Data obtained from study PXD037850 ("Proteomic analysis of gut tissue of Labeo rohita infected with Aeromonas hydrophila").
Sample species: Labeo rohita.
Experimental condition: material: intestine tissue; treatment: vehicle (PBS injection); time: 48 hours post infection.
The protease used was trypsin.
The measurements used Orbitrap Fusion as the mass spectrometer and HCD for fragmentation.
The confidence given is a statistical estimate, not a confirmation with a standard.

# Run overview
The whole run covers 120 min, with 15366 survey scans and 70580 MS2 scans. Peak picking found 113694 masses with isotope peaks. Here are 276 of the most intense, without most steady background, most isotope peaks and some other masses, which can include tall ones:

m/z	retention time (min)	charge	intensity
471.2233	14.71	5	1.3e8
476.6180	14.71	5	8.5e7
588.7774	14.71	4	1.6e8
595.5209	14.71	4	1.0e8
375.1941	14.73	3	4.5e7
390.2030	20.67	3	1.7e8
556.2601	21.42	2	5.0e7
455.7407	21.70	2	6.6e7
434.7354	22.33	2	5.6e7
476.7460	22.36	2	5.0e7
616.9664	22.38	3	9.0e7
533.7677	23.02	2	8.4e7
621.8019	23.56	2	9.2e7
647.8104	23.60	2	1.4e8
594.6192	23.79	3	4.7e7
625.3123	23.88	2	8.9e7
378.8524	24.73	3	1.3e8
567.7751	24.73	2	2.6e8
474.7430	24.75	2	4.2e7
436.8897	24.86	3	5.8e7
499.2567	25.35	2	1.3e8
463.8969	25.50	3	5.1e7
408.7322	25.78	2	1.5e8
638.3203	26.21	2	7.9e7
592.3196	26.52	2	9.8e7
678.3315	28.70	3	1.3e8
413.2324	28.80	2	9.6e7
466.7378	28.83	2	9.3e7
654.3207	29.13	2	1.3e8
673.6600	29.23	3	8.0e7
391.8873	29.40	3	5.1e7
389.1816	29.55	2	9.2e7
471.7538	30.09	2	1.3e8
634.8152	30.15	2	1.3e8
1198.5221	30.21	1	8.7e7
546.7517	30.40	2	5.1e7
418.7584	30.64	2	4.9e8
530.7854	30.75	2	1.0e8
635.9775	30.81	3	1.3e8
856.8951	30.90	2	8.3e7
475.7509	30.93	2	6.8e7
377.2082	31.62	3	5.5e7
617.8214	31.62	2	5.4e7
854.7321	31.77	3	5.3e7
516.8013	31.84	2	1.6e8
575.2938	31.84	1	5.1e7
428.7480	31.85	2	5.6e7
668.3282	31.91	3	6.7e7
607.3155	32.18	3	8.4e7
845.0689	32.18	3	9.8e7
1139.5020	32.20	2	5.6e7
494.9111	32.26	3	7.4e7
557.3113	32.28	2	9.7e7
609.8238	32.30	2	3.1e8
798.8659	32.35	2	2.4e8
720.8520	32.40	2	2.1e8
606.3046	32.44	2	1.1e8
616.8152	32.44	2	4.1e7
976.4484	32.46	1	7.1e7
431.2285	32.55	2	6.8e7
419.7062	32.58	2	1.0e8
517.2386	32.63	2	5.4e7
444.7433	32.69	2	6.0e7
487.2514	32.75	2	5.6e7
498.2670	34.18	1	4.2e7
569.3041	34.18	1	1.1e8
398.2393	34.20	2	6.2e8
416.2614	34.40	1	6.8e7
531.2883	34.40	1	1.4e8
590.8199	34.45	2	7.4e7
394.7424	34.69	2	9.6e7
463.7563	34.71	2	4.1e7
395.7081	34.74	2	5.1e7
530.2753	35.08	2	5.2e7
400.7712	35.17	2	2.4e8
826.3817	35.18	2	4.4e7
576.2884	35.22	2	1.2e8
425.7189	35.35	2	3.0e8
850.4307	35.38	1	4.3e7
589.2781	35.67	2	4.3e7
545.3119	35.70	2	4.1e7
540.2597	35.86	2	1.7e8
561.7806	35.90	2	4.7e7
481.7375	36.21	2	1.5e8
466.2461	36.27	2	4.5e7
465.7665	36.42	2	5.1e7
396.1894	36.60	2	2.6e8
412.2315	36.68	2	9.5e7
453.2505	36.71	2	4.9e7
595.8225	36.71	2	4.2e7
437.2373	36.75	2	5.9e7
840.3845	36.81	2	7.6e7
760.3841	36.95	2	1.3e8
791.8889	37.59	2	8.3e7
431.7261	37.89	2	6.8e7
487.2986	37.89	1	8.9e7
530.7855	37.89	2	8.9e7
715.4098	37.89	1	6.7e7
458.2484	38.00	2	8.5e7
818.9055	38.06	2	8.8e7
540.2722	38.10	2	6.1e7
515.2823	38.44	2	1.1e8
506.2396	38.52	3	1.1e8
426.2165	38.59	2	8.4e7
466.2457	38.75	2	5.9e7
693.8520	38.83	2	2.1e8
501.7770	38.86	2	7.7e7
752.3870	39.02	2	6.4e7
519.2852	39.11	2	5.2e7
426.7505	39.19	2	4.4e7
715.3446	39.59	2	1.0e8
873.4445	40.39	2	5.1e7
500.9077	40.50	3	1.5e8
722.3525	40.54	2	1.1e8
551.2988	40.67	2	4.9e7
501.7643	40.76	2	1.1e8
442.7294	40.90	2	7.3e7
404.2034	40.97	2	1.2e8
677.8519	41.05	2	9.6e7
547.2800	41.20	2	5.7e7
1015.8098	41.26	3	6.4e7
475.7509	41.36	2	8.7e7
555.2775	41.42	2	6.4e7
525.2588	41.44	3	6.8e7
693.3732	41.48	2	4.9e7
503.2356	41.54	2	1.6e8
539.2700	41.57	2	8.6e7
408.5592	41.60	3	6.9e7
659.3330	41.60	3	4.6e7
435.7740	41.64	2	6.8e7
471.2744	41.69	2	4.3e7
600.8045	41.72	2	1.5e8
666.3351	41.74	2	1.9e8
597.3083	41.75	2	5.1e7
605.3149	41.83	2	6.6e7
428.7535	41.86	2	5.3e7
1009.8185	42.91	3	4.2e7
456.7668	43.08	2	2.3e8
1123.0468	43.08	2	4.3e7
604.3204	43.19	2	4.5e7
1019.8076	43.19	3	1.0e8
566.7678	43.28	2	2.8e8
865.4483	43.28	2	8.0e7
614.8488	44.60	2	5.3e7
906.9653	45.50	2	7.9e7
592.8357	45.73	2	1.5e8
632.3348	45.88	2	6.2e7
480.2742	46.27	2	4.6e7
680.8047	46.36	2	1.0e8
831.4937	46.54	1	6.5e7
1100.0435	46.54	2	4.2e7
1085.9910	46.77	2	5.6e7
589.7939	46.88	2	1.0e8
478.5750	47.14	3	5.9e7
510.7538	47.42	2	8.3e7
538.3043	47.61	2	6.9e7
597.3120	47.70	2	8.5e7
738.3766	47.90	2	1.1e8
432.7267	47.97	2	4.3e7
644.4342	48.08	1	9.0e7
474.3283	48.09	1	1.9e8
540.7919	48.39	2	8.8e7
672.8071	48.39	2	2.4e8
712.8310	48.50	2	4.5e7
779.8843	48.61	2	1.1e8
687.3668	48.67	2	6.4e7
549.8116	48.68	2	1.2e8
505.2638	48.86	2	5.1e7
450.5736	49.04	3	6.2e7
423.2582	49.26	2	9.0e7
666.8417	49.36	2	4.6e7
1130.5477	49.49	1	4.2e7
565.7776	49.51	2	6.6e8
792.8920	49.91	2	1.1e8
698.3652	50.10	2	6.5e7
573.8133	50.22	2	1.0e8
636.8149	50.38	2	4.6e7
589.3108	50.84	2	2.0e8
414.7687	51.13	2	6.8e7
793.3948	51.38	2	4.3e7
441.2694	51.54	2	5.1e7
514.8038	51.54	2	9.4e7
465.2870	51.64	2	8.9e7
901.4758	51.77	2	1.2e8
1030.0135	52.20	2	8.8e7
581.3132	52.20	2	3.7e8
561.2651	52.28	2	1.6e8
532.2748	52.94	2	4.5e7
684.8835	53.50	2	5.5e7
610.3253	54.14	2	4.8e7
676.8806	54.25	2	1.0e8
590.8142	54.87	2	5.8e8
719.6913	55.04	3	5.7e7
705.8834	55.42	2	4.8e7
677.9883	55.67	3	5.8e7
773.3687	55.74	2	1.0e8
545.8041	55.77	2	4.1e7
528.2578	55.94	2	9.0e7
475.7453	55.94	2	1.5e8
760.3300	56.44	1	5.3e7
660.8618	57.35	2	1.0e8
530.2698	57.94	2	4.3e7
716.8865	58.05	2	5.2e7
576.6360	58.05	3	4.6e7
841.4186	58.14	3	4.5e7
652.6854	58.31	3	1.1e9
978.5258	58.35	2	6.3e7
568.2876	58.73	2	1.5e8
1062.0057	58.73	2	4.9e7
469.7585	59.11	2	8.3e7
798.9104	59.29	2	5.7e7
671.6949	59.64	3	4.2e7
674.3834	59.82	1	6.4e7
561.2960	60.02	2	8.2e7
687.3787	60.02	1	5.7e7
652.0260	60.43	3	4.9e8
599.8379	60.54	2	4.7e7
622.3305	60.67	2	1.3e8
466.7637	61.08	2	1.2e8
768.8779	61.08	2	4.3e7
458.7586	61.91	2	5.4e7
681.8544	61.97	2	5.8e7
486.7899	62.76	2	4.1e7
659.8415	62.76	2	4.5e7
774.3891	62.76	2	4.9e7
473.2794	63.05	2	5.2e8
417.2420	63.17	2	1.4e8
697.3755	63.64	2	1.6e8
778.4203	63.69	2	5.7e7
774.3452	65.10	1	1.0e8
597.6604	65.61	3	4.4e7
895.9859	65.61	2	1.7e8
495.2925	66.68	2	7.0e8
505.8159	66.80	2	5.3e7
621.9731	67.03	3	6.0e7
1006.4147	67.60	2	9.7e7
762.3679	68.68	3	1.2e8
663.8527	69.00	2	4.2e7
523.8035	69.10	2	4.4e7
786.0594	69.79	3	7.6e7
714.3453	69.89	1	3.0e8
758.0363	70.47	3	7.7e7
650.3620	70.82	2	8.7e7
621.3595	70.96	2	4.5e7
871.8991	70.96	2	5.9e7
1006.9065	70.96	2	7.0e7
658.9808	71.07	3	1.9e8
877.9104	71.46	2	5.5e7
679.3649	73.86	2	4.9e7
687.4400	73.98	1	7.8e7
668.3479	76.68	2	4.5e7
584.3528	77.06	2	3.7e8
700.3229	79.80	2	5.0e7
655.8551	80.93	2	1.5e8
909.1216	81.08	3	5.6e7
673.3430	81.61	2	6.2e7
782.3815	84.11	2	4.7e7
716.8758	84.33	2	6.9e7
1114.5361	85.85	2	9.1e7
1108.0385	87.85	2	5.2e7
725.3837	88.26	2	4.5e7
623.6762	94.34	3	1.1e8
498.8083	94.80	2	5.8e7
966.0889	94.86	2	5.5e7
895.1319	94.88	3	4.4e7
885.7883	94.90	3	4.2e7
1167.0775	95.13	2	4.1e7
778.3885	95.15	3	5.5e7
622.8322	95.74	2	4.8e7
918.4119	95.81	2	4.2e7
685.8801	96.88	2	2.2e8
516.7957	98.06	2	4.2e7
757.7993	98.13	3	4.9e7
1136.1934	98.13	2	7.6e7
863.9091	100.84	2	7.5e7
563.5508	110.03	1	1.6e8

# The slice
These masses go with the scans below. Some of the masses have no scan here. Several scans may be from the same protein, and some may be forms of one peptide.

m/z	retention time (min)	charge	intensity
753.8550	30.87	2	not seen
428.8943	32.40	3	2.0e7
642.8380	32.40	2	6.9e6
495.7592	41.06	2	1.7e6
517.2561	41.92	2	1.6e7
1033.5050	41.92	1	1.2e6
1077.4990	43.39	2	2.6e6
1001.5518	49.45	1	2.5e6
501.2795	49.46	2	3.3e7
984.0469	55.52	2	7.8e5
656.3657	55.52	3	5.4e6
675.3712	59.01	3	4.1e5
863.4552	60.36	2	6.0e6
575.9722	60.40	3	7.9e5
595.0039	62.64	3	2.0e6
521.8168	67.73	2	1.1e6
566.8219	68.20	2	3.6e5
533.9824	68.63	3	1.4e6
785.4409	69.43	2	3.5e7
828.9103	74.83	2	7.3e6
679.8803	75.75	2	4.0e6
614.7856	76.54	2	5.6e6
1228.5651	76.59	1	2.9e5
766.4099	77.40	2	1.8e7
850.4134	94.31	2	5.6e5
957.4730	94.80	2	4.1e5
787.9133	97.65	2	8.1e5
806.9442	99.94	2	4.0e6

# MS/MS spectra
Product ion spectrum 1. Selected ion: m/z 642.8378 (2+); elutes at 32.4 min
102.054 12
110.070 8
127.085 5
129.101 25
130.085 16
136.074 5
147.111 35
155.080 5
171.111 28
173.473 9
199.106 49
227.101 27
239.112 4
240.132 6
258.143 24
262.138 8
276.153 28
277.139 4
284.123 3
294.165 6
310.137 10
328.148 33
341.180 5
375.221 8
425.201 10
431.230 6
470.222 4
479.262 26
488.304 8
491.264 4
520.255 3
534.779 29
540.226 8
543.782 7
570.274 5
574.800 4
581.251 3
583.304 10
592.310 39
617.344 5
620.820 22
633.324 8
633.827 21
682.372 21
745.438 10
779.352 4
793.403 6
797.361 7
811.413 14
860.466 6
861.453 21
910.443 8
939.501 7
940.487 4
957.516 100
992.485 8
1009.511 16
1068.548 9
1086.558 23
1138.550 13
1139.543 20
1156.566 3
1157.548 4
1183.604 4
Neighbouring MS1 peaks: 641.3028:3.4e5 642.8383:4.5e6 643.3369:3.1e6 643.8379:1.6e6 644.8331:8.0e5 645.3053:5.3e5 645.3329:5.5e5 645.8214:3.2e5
Possible identities:
1) TPEPDKELVEK: near certain
Fragment annotation: 102.05 is immonium E; 129.10 is y1-H2O; 130.09 is y1-NH3; 147.11 is y1; 171.11 is a2; 199.11 is b2; 227.10 is PE internal; 258.14 is y2-H2O; 276.15 is y2; 310.14 is b3-H2O; 328.15 is b3; 341.18 is PDK internal; 375.22 is y3; 425.20 is b4; 470.22 is EPDK internal; 479.26 is y8²⁺; 488.30 is y4; 534.78 is y9-H2O²⁺; 540.23 is b5; 543.78 is y9²⁺; 583.30 is y10-H2O²⁺; 592.31 is y10²⁺; 617.34 is y5; 633.83 is precursor-H2O²⁺; 682.37 is PDKELV internal; 745.44 is y6; 779.35 is b7-H2O; 797.36 is b7; 860.47 is y7; 910.44 is b8; 939.50 is y8-H2O; 940.49 is y8-NH3; 957.52 is y8; 992.49 is b9-NH3; 1009.51 is b9; 1068.55 is y9-H2O; 1086.56 is y9; 1138.55 is b10; 1183.60 is y10

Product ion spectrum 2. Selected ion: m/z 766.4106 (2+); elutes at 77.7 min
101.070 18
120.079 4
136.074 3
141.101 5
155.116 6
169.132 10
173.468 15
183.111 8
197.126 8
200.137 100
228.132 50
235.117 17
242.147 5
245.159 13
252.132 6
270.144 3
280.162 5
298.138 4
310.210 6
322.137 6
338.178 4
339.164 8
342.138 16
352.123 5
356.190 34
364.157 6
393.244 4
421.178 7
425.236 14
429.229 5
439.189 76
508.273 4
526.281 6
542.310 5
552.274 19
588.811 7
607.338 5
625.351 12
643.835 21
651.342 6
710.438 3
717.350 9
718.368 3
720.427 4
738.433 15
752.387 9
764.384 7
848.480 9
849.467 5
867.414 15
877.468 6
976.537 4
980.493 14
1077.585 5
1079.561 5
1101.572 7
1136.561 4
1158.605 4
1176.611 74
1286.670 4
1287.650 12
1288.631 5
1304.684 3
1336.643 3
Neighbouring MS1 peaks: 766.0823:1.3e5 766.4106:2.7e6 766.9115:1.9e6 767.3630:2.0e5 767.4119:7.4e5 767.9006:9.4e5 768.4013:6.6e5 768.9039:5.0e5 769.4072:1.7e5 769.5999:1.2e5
Possible identities:
1) NIQPVLDTVLPHEG: near certain
Fragment annotation: 101.07 is immonium Q; 169.13 is PV-CO internal; 197.13 is PV internal; 200.14 is a2; 228.13 is b2; 235.12 is PH internal; 242.15 is IQ internal; 310.21 is PVL internal; 338.18 is b3-H2O; 339.16 is b3-NH3; 342.14 is y3; 356.19 is b3; 364.16 is PHE internal; 421.18 is y4-H2O; 425.24 is PVLD internal; 429.23 is VLDT internal; 439.19 is y4; 526.28 is PVLDT internal; 552.27 is y5; 588.81 is y11²⁺; 625.35 is PVLDTV internal; 643.84 is y12-H2O²⁺; 651.34 is y6; 752.39 is y7; 867.41 is y8; 980.49 is y9; 1079.56 is y10; 1158.61 is y11-H2O; 1176.61 is y11; 1286.67 is y12-H2O; 1287.65 is y12-NH3; 1304.68 is y12

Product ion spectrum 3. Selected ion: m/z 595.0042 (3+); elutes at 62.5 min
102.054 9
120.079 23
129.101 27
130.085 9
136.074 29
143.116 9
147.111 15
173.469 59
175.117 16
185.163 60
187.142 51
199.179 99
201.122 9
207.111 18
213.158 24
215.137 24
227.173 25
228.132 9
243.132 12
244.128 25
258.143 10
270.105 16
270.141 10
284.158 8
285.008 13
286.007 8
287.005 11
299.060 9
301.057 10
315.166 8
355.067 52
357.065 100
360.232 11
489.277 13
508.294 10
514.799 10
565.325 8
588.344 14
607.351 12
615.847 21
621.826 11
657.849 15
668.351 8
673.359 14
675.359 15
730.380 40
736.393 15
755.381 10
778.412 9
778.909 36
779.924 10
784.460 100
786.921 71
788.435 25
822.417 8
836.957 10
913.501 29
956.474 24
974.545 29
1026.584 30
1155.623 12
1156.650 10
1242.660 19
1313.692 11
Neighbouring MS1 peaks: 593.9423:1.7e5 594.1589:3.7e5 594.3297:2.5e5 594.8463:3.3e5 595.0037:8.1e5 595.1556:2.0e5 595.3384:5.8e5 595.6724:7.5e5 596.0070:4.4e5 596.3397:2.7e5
Possible identities:
1) IISGVASELEPVVEKGR: near certain
Fragment annotation: 102.05 is immonium E; 175.12 is y1; 199.18 is a2; 227.17 is b2; 228.13 is GVA internal; 244.13 is SGV internal; 258.14 is ISG internal; 315.17 is EKG internal; 360.23 is y3; 489.28 is y4; 588.34 is y5; 621.83 is y11²⁺; 778.91 is y15²⁺; 784.46 is y7; 913.50 is y8; 1026.58 is y9; 1155.62 is y10; 1242.66 is y11; 1313.69 is y12

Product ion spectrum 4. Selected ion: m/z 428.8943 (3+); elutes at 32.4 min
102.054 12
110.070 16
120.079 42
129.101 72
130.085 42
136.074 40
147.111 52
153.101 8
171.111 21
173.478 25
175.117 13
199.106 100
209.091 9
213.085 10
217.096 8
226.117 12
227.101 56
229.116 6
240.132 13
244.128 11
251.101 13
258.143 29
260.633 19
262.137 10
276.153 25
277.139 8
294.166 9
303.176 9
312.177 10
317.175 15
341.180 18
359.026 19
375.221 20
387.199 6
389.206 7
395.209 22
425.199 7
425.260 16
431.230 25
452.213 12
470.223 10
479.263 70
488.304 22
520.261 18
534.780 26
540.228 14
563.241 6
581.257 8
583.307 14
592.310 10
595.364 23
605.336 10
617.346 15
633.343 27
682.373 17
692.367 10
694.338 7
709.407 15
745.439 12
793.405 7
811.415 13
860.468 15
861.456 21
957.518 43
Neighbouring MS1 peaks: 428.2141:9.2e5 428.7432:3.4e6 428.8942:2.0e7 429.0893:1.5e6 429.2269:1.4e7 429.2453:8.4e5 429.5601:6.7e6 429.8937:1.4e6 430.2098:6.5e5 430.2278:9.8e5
Same neutral mass as scan 1, in a different charge state and at about the same time. Recurring here: that scan's y3, y4, y5, y6, y7, y8, y8²⁺ and y10²⁺.
Possible identities:
1) TPEPDKELVEK: near certain
Fragment annotation: 102.05 is immonium E; 129.10 is y1-H2O; 130.09 is y1-NH3; 147.11 is y1; 171.11 is a2; 199.11 is b2; 209.09 is PE-H2O internal; 213.09 is PD internal; 227.10 is PE internal; 229.12 is VE internal; 244.13 is DK internal; 258.14 is y2-H2O; 276.15 is y2; 341.18 is PDK internal; 375.22 is y3; 395.21 is y10³⁺; 425.20 is b4; 470.22 is EPDK internal; 479.26 is y8²⁺; 488.30 is y4; 534.78 is y9-H2O²⁺; 540.23 is b5; 583.31 is y10-H2O²⁺; 592.31 is y10²⁺; 617.35 is y5; 682.37 is PDKELV internal; 745.44 is y6; 860.47 is y7; 957.52 is y8

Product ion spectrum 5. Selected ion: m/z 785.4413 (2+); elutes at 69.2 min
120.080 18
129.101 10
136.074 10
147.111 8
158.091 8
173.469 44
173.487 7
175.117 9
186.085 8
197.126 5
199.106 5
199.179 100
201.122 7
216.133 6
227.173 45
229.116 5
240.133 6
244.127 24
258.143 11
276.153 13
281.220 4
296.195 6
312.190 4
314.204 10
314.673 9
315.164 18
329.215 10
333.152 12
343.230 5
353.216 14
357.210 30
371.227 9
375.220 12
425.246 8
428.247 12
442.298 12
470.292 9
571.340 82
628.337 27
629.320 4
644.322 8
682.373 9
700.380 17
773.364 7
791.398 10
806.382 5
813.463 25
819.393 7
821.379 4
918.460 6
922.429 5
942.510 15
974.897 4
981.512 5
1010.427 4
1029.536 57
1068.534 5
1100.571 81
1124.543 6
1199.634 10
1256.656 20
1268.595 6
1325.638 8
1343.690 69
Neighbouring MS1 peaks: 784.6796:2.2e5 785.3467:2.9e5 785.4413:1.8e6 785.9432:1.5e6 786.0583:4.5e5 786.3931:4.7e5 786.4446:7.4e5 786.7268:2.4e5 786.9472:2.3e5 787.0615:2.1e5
Compared with scan 3, the neutral mass is about 213.12 Da lighter. The peaks in common include scan 3's b2. Moved by the same mass: scan 3's y3 to 147.11 (y1 here), y4 to 276.15 (y2 here), y5 to 375.22 (y3 here), y7 to 571.34 (y5 here), y8 to 700.38 (y6 here).
Possible identities:
1) IISGVASELEPVVEK: near certain
Fragment annotation: 129.10 is y1-H2O; 147.11 is y1; 197.13 is PV internal; 199.18 is a2; 201.12 is IS internal; 227.17 is b2; 229.12 is VE internal; 258.14 is y2-H2O; 276.15 is y2; 296.20 is b3-H2O; 314.20 is b3; 315.16 is SGVA internal; 343.23 is a4; 353.22 is b4-H2O; 357.21 is y3-H2O; 371.23 is b4; 375.22 is y3; 442.30 is a5; 470.29 is b5; 571.34 is y5; 682.37 is y6-H2O; 700.38 is y6; 813.46 is y7; 942.51 is y8; 981.51 is b10-H2O; 1029.54 is y9; 1100.57 is y10; 1199.63 is y11; 1256.66 is y12; 1343.69 is y13
Apparently also in the isolation window: KDLYANNVLSGGTTMYPGIADR (3+), giving 175.12 is y1; 244.13 is b2; 628.34 is y6; 791.40 is y7; 819.39 is b7; 918.46 is b8

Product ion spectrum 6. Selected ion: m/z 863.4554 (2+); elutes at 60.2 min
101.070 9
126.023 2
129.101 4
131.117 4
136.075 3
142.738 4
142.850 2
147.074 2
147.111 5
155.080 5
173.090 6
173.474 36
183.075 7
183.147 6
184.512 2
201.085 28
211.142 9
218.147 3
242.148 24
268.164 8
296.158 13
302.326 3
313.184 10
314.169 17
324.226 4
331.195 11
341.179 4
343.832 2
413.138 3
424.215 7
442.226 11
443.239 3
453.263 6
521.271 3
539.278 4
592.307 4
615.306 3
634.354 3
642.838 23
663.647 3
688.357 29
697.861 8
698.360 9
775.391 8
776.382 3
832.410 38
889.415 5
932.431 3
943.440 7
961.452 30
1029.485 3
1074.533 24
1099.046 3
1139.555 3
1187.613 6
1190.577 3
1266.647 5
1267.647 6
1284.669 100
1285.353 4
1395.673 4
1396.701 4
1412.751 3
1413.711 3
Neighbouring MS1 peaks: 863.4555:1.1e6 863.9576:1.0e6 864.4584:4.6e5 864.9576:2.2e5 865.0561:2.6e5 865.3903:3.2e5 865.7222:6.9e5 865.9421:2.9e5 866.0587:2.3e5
Possible identities:
1) EALQPLLEGSPTGSQAK: near certain
Fragment annotation: 101.07 is immonium Q; 129.10 is y1-H2O; 147.11 is y1; 173.09 is a2; 183.08 is b2-H2O; 183.15 is PL-CO internal; 201.09 is b2; 211.14 is PL internal; 218.15 is y2; 242.15 is LQ internal; 296.16 is b3-H2O; 313.18 is ALQ internal; 314.17 is b3; 324.23 is PLL internal; 424.22 is b4-H2O; 442.23 is b4; 453.26 is PLLE internal; 521.27 is b5-H2O; 539.28 is b5; 634.35 is b6-H2O; 642.84 is y13²⁺; 688.36 is y7; 697.86 is y14-H2O²⁺; 698.36 is y14-NH3²⁺; 775.39 is y8; 832.41 is y9; 943.44 is y10-H2O; 961.45 is y10; 1074.53 is y11; 1187.61 is y12; 1266.65 is y13-H2O; 1267.65 is y13-NH3; 1284.67 is y13

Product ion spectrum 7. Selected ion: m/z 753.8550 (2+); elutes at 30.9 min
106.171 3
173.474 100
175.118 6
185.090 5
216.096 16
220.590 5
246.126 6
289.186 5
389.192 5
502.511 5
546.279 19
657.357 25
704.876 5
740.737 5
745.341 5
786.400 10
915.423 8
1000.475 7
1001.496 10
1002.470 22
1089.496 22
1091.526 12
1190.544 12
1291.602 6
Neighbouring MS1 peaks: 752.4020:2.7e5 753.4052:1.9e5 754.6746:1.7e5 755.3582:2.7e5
Possible identities:
1) TNTTSSEEPLNSAR: near certain
Fragment annotation: 175.12 is y1; 216.10 is b2; 657.36 is y6; 745.34 is precursor-NH3²⁺; 786.40 is y7; 915.42 is y8; 1002.47 is y9; 1089.50 is y10; 1190.54 is y11; 1291.60 is y12

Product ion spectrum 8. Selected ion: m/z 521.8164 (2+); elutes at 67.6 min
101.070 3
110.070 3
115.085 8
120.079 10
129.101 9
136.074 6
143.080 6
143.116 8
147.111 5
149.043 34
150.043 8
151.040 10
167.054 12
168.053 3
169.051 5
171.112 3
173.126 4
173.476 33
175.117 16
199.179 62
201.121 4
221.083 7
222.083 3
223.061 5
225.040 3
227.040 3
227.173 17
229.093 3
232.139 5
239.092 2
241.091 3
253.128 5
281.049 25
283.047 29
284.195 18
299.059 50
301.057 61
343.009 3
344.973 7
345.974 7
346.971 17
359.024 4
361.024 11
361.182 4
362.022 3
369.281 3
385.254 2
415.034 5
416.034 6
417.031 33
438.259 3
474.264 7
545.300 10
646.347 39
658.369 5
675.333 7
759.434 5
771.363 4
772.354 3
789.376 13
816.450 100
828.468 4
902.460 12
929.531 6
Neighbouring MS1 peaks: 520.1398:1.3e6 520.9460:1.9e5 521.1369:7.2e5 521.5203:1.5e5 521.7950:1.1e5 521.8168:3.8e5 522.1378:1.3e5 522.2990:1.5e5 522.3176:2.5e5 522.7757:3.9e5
Possible identities:
1) ILGSVTSPLR: likely
2) LIGEQTLLR: long shot
The fragments do not clearly separate these candidates.
Fragment annotation (best match): 175.12 is y1; 199.18 is a2; 227.17 is b2; 284.20 is b3; 385.25 is y3; 658.37 is b7; 759.43 is y7; 816.45 is y8; 929.53 is y9

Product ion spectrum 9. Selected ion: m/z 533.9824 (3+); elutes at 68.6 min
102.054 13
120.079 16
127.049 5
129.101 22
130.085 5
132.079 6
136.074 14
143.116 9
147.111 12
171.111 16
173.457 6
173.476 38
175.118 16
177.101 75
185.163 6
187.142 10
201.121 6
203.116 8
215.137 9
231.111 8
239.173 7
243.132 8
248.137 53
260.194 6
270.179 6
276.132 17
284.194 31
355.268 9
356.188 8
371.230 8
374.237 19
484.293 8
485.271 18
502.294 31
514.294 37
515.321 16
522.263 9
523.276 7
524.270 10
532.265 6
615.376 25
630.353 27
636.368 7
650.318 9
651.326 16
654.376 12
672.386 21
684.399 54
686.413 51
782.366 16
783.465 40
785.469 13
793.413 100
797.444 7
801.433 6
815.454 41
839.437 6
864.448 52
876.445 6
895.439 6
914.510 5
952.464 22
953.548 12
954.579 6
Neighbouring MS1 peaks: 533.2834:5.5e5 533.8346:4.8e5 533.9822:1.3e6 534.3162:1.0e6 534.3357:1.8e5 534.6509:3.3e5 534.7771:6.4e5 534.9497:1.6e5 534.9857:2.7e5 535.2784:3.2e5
Possible identities:
1) IKELSTLEALQNLK: near certain
Fragment annotation: 102.05 is immonium E; 129.10 is y1-H2O; 130.09 is y1-NH3; 147.11 is y1; 260.19 is y2; 356.19 is LQN internal; 374.24 is y3; 485.27 is y4-NH3; 502.29 is y4; 615.38 is y5; 654.38 is b6-H2O; 672.39 is b6; 686.41 is y6; 785.47 is b7; 797.44 is y7-H2O; 815.45 is y7; 914.51 is b8

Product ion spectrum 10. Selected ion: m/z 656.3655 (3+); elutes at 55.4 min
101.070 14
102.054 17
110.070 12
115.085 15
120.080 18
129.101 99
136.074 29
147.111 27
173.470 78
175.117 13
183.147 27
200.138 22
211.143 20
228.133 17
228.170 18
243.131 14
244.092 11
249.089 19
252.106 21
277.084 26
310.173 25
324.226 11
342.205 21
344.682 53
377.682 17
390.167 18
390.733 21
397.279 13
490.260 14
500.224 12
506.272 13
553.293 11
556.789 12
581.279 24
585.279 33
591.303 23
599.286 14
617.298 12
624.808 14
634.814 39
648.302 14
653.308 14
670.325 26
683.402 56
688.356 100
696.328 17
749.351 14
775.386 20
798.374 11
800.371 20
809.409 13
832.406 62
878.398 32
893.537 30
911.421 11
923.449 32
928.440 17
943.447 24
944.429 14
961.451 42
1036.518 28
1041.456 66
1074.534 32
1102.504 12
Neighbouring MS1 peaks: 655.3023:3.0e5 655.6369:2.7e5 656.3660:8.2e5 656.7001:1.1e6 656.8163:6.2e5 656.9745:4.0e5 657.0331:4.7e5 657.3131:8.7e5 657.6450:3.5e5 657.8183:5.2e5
Compared with scan 6, the neutral mass is about 241.18 Da heavier. The peaks in common include scan 6's y1, y7, y8, y9, y10 and y11. Moved by the same mass: that scan's b4 to 683.40 (b6 here).
Possible identities:
1) LKEALQPLLEGSPTGSQAK: near certain
Fragment annotation: 101.07 is immonium Q; 102.05 is immonium E; 129.10 is y1-H2O; 147.11 is y1; 200.14 is y2-H2O; 324.23 is PLL internal; 342.21 is b6²⁺; 344.68 is y7²⁺; 390.73 is b7²⁺; 490.26 is y5; 591.30 is y6; 683.40 is b6; 688.36 is y7; 775.39 is y8; 832.41 is y9; 893.54 is b8; 943.45 is y10-H2O; 944.43 is y10-NH3; 961.45 is y10; 1074.53 is y11
Apparently also in the isolation window: NHFTVAQNEQFDEVYK (3+), giving 252.11 is b2; 310.17 is y2; 500.22 is b4; 599.29 is b5; 653.31 is y5; 670.33 is b6; 800.37 is y6

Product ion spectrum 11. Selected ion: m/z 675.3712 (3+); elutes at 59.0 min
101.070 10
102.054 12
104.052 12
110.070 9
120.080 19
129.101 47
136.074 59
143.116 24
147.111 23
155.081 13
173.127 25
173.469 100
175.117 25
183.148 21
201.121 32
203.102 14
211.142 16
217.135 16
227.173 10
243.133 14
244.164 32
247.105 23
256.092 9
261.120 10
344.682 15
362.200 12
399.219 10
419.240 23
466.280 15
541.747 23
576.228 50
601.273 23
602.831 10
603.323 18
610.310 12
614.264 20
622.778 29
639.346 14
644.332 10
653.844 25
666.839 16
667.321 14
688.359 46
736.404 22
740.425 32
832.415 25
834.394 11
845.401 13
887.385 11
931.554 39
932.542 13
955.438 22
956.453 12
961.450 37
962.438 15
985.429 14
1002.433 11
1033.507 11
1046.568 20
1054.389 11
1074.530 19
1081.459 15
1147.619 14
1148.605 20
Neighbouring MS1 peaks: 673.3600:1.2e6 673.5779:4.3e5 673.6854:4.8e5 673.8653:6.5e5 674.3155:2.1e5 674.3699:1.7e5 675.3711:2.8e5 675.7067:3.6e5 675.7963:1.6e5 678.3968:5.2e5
Possible identities:
1) (cam)-LKEALQPLLEGSPTGSQAK: long shot
Fragment annotation: 101.07 is immonium Q; 102.05 is immonium E; 129.10 is y1-H2O; 143.12 is a1; 147.11 is y1; 201.12 is y2-NH3; 344.68 is y7²⁺; 362.20 is b6-NH3²⁺; 419.24 is b7²⁺; 688.36 is y7; 740.43 is b6; 832.42 is y9; 932.54 is b8-H2O; 961.45 is y10; 1074.53 is y11

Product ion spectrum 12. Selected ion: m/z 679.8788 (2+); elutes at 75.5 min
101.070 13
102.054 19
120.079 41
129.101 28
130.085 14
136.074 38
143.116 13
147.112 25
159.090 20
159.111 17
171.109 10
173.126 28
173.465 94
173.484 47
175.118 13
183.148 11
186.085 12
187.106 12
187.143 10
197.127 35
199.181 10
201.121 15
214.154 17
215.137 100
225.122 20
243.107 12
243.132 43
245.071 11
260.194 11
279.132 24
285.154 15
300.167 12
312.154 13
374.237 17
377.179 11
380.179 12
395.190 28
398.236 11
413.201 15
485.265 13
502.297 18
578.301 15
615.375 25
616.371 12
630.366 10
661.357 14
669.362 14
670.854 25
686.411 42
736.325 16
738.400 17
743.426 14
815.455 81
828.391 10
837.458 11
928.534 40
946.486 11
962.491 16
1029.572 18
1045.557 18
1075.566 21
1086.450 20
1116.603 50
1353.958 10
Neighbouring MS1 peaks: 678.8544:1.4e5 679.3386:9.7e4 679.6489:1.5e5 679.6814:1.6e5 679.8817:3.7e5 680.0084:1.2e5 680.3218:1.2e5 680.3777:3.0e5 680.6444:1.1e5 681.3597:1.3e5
Against scan 9, the neutral mass is about 241.18 Da lighter. Recurring here: scan 9's y1, y2, y3, y4, y5, y6 and y7.
Possible identities:
1) ELSTLEALQNLK: near certain
Fragment annotation: 101.07 is immonium Q; 102.05 is a1; 129.10 is y1-H2O; 130.09 is y1-NH3; 147.11 is y1; 215.14 is a2; 225.12 is b2-H2O; 243.13 is b2; 260.19 is y2; 312.15 is b3-H2O; 374.24 is y3; 413.20 is b4-H2O; 485.27 is y4-NH3; 502.30 is y4; 615.38 is y5; 686.41 is y6; 815.46 is y7; 928.53 is y8; 1029.57 is y9; 1116.60 is y10

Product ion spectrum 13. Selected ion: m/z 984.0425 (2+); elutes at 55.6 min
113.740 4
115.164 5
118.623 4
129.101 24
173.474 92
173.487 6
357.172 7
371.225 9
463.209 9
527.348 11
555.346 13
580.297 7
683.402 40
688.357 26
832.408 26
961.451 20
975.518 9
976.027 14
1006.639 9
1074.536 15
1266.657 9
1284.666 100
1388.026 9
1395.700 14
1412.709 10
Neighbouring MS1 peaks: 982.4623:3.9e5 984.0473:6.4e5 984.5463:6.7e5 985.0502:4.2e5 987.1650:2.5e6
Same neutral mass as scan 10, in a different charge state and at about the same time. Recurring here: that scan's b6, y7, y9, y10 and y11.
Possible identities:
1) LKEALQPLLEGSPTGSQAK: very likely
Fragment annotation: 129.10 is y1-H2O; 371.23 is b3; 527.35 is a5; 555.35 is b5; 683.40 is b6; 688.36 is y7; 832.41 is y9; 961.45 is y10; 975.52 is precursor-NH3²⁺; 976.03 is precursor-NH3²⁺ M+1; 1074.54 is y11; 1266.66 is y13-H2O; 1284.67 is y13; 1395.70 is y14-NH3

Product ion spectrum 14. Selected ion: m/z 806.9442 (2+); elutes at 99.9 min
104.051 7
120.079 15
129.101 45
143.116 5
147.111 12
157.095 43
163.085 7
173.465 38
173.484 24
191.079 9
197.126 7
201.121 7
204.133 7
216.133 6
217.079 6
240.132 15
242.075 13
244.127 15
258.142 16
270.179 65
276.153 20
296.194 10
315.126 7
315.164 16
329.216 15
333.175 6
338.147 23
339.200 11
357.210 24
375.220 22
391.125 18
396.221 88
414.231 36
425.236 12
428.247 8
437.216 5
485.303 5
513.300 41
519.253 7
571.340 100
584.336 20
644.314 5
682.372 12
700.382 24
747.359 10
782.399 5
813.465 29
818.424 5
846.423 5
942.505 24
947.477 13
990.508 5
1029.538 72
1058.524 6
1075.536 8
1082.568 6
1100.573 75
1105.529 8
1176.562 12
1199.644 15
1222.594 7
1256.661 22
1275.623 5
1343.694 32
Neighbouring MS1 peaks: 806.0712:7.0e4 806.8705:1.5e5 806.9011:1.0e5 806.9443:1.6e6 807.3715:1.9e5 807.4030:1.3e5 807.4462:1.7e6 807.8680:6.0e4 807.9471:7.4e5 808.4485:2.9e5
Against scan 5, this peptide measures about 43.01 Da heavier. The peaks in common include scan 5's y6, y7, y8, y9, y10, y11, y12 and y13. Moved by the same mass: that scan's b2 to 270.18, b3 to 357.21, b4 to 414.23, b5 to 513.30.
Possible identities:
1) (carb)-IISGVASELEPVVEK: very likely
Fragment annotation: 129.10 is a1; 147.11 is y1; 157.10 is b1; 197.13 is PV internal; 201.12 is IS internal; 217.08 is SE internal; 244.13 is SGV internal; 258.14 is y2-H2O; 270.18 is b2; 276.15 is y2; 296.19 is PVV internal; 315.16 is SGVA internal; 329.22 is a3; 339.20 is b3-H2O; 357.21 is b3; 375.22 is y3; 396.22 is b4-H2O; 414.23 is b4; 425.24 is EPVV internal; 485.30 is a5; 513.30 is b5; 571.34 is y5; 584.34 is b6; 682.37 is y6-H2O; 700.38 is y6; 782.40 is b8-H2O; 813.47 is y7; 942.51 is y8; 1029.54 is y9; 1082.57 is y10-H2O; 1100.57 is y10; 1199.64 is y11; 1256.66 is y12; 1343.69 is y13

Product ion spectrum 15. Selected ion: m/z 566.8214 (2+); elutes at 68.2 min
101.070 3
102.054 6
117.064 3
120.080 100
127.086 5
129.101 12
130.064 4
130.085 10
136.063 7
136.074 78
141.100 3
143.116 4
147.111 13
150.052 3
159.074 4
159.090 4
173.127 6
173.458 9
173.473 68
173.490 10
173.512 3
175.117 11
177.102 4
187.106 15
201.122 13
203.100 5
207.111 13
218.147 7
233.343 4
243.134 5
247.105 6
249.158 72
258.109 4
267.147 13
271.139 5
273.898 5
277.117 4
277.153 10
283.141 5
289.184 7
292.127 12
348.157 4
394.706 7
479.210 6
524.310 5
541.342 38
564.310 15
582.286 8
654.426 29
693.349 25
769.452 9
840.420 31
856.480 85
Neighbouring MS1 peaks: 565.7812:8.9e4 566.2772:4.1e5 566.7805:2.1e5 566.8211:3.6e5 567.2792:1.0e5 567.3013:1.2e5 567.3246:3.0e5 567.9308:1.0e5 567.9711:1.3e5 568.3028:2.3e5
Possible identities:
1) YISDIPGLVR: near certain
Fragment annotation: 136.07 is immonium Y; 173.13 is IS-CO internal; 175.12 is y1; 201.12 is IS internal; 249.16 is a2; 277.15 is b2; 479.21 is b4; 524.31 is y5-NH3; 541.34 is y5; 654.43 is y6; 769.45 is y7; 856.48 is y8

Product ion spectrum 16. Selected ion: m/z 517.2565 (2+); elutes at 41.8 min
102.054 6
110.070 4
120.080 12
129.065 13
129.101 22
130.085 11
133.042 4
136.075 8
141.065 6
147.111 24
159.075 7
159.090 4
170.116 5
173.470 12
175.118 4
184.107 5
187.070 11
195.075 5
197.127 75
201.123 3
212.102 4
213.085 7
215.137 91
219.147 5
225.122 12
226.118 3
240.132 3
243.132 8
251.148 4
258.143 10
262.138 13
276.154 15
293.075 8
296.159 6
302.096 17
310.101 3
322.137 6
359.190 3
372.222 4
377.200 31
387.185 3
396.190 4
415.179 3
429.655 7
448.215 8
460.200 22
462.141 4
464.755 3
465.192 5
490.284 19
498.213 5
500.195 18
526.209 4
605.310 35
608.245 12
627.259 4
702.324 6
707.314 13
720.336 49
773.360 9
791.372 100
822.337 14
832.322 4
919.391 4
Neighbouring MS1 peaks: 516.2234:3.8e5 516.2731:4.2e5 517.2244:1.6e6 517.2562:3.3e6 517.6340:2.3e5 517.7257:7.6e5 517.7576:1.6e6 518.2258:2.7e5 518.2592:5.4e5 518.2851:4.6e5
Possible identities:
1) EIADDLTEK: near certain
Fragment annotation: 102.05 is a1; 129.10 is y1-H2O; 130.09 is y1-NH3; 147.11 is y1; 159.08 is AD-CO internal; 187.07 is AD internal; 215.14 is a2; 225.12 is b2-H2O; 243.13 is b2; 258.14 is y2-H2O; 276.15 is y2; 296.16 is b3-H2O; 302.10 is ADD internal; 359.19 is y3-H2O; 377.20 is y3; 387.19 is y7-H2O²⁺; 396.19 is y7²⁺; 415.18 is IADD internal; 490.28 is y4; 526.21 is b5-H2O; 605.31 is y5; 702.32 is y6-H2O; 720.34 is y6; 773.36 is y7-H2O; 791.37 is y7
Apparently also in the isolation window: NPDVC(cam)WDK (2+), giving 212.10 is b2; 262.14 is y2; 448.22 is y3; 608.25 is y4; 707.31 is y5; 822.34 is y6; 919.39 is y7

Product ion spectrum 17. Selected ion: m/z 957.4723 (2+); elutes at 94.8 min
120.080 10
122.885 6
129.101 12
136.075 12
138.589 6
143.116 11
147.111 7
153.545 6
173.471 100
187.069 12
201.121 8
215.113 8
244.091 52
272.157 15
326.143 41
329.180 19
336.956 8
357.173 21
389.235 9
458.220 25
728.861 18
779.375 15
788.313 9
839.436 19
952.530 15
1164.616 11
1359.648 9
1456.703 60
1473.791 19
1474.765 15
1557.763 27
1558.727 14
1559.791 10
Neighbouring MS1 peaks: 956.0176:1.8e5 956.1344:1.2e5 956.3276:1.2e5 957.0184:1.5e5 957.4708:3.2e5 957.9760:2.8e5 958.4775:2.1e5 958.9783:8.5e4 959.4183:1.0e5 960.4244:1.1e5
Possible identities:
1) DAGITPDEYLSSLYLEK: near certain
Fragment annotation: 129.10 is y1-H2O; 136.08 is immonium Y; 147.11 is y1; 187.07 is b2; 201.12 is LS internal; 244.09 is b3; 272.16 is GIT internal; 329.18 is a4; 357.17 is b4; 389.24 is y3; 458.22 is b5; 728.86 is y12²⁺; 779.38 is y13²⁺; 839.44 is y7; 952.53 is y8; 1359.65 is y11; 1456.70 is y12; 1557.76 is y13

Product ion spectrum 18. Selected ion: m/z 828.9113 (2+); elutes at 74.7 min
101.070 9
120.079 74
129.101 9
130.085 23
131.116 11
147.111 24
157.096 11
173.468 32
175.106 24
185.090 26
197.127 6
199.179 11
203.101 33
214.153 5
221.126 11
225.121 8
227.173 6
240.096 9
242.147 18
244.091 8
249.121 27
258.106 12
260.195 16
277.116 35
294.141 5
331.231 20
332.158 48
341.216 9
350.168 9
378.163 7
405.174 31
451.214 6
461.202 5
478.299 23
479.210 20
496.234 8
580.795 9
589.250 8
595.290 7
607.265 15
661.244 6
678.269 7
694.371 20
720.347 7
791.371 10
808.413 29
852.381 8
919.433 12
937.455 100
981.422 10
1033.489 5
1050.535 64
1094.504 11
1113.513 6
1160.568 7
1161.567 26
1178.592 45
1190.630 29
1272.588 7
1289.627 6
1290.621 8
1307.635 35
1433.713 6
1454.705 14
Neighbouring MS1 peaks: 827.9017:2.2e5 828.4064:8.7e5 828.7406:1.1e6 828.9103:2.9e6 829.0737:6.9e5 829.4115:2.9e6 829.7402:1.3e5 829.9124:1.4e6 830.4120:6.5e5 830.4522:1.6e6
Possible identities:
1) TTFEQIENSEFAIK: near certain
Fragment annotation: 101.07 is immonium Q; 120.08 is immonium F; 129.10 is y1-H2O; 130.09 is y1-NH3; 147.11 is y1; 175.11 is a2; 185.09 is b2-H2O; 203.10 is b2; 214.15 is QI-CO internal; 221.13 is TF-CO internal; 240.10 is EQ-H2O internal; 242.15 is QI internal; 244.09 is EN internal; 249.12 is TF internal; 258.11 is EQ internal; 260.20 is y2; 277.12 is FE internal; 331.23 is y3; 332.16 is b3-H2O; 350.17 is b3; 378.16 is TFE internal; 405.17 is FEQ internal; 451.21 is a4; 461.20 is b4-H2O; 478.30 is y4; 479.21 is b4; 580.80 is y10-H2O²⁺; 589.25 is b5-H2O; 607.27 is b5; 694.37 is y6; 720.35 is b6; 808.41 is y7; 937.46 is y8; 1050.54 is y9; 1161.57 is y10-NH3; 1178.59 is y10; 1289.63 is y11-H2O; 1290.62 is y11-NH3; 1307.64 is y11; 1454.71 is y12

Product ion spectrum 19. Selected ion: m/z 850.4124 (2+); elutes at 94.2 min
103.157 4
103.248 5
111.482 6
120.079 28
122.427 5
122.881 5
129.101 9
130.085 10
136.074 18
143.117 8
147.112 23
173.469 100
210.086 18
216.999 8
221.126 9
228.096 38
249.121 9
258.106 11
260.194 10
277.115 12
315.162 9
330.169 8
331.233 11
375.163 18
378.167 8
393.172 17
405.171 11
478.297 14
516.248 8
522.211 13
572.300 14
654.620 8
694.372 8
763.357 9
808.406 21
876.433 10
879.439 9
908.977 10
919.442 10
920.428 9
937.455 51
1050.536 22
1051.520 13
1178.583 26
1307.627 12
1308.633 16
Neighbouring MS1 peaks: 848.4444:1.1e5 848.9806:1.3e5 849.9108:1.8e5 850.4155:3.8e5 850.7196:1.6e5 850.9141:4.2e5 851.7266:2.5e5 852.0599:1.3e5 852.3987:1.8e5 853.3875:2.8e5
Relative to scan 18, the neutral mass is about 43.00 Da heavier. Shared peaks include that scan's y3, y4, y6, y7, y8, y9, y10 and y11. Moved by the same mass: scan 18's b3 to 393.17, b4 to 522.21, b6 to 763.36.
Possible identities:
1) (carb)-TTFEQIENSEFAIK: very likely
Fragment annotation: 120.08 is immonium F; 129.10 is y1-H2O; 130.09 is y1-NH3; 147.11 is y1; 221.13 is TF-CO internal; 228.10 is b2-H2O; 249.12 is TF internal; 258.11 is EQ internal; 260.19 is y2; 277.12 is FE internal; 331.23 is y3; 375.16 is b3-H2O; 393.17 is b3; 405.17 is FEQ internal; 478.30 is y4; 522.21 is b4; 694.37 is y6; 763.36 is b6; 808.41 is y7; 919.44 is y8-H2O; 920.43 is y8-NH3; 937.46 is y8; 1050.54 is y9; 1178.58 is y10; 1307.63 is y11; 1308.63 is y11 M+1

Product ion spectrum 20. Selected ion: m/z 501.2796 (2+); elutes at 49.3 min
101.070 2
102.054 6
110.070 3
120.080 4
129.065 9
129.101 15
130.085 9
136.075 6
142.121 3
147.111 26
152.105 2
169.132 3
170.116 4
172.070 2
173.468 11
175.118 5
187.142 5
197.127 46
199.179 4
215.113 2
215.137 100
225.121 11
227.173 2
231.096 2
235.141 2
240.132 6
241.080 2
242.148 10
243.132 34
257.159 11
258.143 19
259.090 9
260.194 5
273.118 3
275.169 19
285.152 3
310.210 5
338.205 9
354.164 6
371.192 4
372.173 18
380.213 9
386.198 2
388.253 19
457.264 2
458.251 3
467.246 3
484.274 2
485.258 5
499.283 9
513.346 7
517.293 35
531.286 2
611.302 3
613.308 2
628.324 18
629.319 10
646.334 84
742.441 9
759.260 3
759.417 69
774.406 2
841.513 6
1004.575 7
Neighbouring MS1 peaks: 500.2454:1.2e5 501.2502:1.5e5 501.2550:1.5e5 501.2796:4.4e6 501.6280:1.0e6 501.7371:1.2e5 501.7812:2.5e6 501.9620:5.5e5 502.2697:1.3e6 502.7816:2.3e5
Possible identities:
1) EIIEELQK: near certain
Fragment annotation: 101.07 is immonium Q; 102.05 is a1; 129.10 is y1-H2O; 130.09 is y1-NH3; 147.11 is y1; 199.18 is II-CO internal; 215.14 is a2; 225.12 is b2-H2O; 227.17 is II internal; 231.10 is EE-CO internal; 241.08 is EE-H2O internal; 242.15 is LQ internal; 243.13 is b2; 257.16 is y2-H2O; 258.14 is y2-NH3; 259.09 is EE internal; 275.17 is y2; 338.21 is b3-H2O; 354.16 is IEE-H2O internal; 371.19 is ELQ internal; 372.17 is IEE internal; 380.21 is y6²⁺; 388.25 is y3; 457.26 is a4; 467.25 is b4-H2O; 485.26 is b4; 499.28 is y4-H2O; 517.29 is y4; 628.32 is y5-H2O; 646.33 is y5; 759.42 is y6

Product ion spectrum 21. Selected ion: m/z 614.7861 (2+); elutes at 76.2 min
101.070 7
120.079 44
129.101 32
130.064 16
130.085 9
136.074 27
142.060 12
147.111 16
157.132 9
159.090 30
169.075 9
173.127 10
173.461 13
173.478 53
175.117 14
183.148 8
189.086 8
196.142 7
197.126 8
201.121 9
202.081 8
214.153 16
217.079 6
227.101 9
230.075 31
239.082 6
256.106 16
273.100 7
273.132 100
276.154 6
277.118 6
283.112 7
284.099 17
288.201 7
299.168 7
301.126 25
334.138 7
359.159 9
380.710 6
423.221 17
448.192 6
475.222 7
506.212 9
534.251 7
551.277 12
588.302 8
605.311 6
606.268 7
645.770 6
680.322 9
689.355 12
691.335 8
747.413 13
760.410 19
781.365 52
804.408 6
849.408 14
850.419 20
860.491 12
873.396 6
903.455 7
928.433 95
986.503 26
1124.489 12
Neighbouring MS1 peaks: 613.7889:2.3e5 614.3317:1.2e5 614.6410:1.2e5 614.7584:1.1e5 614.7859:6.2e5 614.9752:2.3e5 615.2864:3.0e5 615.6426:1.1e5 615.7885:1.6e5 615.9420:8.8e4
Possible identities:
1) NWFTEQFEK: near certain
Fragment annotation: 101.07 is immonium Q; 120.08 is immonium F; 129.10 is y1-H2O; 130.09 is y1-NH3; 147.11 is y1; 159.09 is immonium W; 273.13 is a2; 276.15 is y2; 277.12 is FE internal; 283.11 is b2-H2O; 284.10 is b2-NH3; 301.13 is b2; 423.22 is y3; 448.19 is b3; 534.25 is y4-NH3; 551.28 is y4; 606.27 is precursor-NH3²⁺; 680.32 is y5; 781.37 is y6; 928.43 is y7

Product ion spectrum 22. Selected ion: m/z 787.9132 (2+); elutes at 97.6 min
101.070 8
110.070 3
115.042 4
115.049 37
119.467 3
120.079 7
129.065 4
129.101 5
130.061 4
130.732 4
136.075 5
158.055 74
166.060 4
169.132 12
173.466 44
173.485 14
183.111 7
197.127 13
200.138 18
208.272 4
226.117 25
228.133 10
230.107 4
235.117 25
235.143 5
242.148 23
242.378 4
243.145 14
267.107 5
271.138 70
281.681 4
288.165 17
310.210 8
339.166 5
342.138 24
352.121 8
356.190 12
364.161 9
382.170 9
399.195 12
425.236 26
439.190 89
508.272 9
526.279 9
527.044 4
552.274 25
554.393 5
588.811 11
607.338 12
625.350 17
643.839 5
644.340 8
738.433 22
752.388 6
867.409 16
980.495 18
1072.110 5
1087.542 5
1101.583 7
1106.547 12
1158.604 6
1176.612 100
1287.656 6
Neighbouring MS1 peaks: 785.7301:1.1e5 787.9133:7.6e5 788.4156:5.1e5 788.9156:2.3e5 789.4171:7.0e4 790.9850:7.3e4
Compared with scan 2, this peptide measures about 43.01 Da heavier. Recurring here: that scan's y3, y4, y5, y7, y8, y9, y11 and y11²⁺. Shifted by that mass: that scan's b2 to 271.14, b3 to 399.20.
Possible identities:
1) (carb)-NIQPVLDTVLPHEG: very likely
Fragment annotation: 101.07 is immonium Q; 110.07 is immonium H; 130.06 is a1; 158.06 is b1; 169.13 is PV-CO internal; 197.13 is PV internal; 226.12 is QP internal; 235.12 is PH internal; 242.15 is IQ internal; 243.15 is a2; 267.11 is HE internal; 271.14 is b2; 310.21 is PVL internal; 342.14 is y3; 364.16 is PHE internal; 382.17 is b3-NH3; 399.20 is b3; 425.24 is PVLD internal; 439.19 is y4; 526.28 is PVLDT internal; 552.27 is y5; 588.81 is y11²⁺; 625.35 is PVLDTV internal; 643.84 is y12-H2O²⁺; 752.39 is y7; 867.41 is y8; 980.50 is y9; 1158.60 is y11-H2O; 1176.61 is y11; 1287.66 is y12-NH3

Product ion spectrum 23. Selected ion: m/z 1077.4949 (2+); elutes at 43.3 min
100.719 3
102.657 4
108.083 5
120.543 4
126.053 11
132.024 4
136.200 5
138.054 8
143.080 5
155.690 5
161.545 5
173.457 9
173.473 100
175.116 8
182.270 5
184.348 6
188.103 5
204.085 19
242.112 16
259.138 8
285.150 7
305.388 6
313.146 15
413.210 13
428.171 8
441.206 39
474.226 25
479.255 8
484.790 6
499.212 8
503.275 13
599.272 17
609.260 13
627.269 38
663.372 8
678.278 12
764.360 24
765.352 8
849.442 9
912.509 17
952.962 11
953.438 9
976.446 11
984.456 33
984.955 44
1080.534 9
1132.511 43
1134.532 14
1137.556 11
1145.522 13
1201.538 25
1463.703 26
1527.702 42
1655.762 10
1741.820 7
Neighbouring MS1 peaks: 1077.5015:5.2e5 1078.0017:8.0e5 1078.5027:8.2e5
Possible identities: none found

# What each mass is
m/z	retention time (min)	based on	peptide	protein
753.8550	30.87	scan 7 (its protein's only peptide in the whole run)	TNTTSSEEPLNSAR	Transmembrane protein 119-like (A0A498LY94) (rests on one peptide)
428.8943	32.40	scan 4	TPEPDKELVEK	14 kDa apolipo (A0A498LXY1)
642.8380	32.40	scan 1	TPEPDKELVEK	14 kDa apolipo (A0A498LXY1)
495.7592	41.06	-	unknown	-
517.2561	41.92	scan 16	EIADDLTEK	14 kDa apolipo (A0A498LXY1)
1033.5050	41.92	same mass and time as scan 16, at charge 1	EIADDLTEK	14 kDa apolipo (A0A498LXY1)
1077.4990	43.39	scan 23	unknown	-
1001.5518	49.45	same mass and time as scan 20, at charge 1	EIIEELQK	14 kDa apolipo (A0A498LXY1)
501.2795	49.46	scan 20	EIIEELQK	14 kDa apolipo (A0A498LXY1)
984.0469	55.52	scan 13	LKEALQPLLEGSPTGSQAK	14 kDa apolipo (A0A498LXY1)
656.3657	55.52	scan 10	LKEALQPLLEGSPTGSQAK	14 kDa apolipo (A0A498LXY1)
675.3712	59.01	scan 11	(cam)-LKEALQPLLEGSPTGSQAK (only a guess)	14 kDa apolipo (A0A498LXY1), if the peptide is right
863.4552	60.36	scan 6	EALQPLLEGSPTGSQAK	14 kDa apolipo (A0A498LXY1)
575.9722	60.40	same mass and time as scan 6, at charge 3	EALQPLLEGSPTGSQAK	14 kDa apolipo (A0A498LXY1)
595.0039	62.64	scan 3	IISGVASELEPVVEKGR	14 kDa apolipo (A0A498LXY1)
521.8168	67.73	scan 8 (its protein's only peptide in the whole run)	ILGSVTSPLR (uncertain)	Arachidonate--CoA ligase (A0A498LNP9), if the peptide is right (rests on one peptide)
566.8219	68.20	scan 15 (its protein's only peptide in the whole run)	YISDIPGLVR	NADP-retinol dehydrogenase (A0A498MQK5) (rests on one peptide)
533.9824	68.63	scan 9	IKELSTLEALQNLK	Acidic leucine-rich nuclear phosphoprotein 32 family member (A0A498N3E4)
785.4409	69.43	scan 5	IISGVASELEPVVEK	14 kDa apolipo (A0A498LXY1)
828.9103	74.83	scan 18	TTFEQIENSEFAIK	14 kDa apolipo (A0A498LXY1)
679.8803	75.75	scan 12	ELSTLEALQNLK	Acidic leucine-rich nuclear phosphoprotein 32 family member (A0A498N3E4)
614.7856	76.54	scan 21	NWFTEQFEK	14 kDa apolipo (A0A498LXY1)
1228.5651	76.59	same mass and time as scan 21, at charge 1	NWFTEQFEK	14 kDa apolipo (A0A498LXY1)
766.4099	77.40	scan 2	NIQPVLDTVLPHEG	14 kDa apolipo (A0A498LXY1)
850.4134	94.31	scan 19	(carb)-TTFEQIENSEFAIK	14 kDa apolipo (A0A498LXY1)
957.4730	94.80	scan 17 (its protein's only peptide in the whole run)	DAGITPDEYLSSLYLEK	Nuclease EXOG, mitochondrial (A0ABQ8LEF1) (rests on one peptide)
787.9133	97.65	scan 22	(carb)-NIQPVLDTVLPHEG	14 kDa apolipo (A0A498LXY1)
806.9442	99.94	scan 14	(carb)-IISGVASELEPVVEK	14 kDa apolipo (A0A498LXY1)

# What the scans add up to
- Scans 1, 2, 3, 4, 5, 6, 10, 13, 14, 16, 18, 19, 20, 21 and 22: 10 peptides of 14 kDa apolipo (ROHU_030833, A0A498LXY1). These scans cover residues 39-47, 50-63, 66-74, 164-174, 193-219, 229-245 and 270-283 of its 283 residues. Scan 11 may belong here too.
- Scans 9 and 12: 2 peptides of Acidic leucine-rich nuclear phosphoprotein 32 family member (ROHU_020723, A0A498N3E4). These scans cover residues 100-113 of its 195 residues.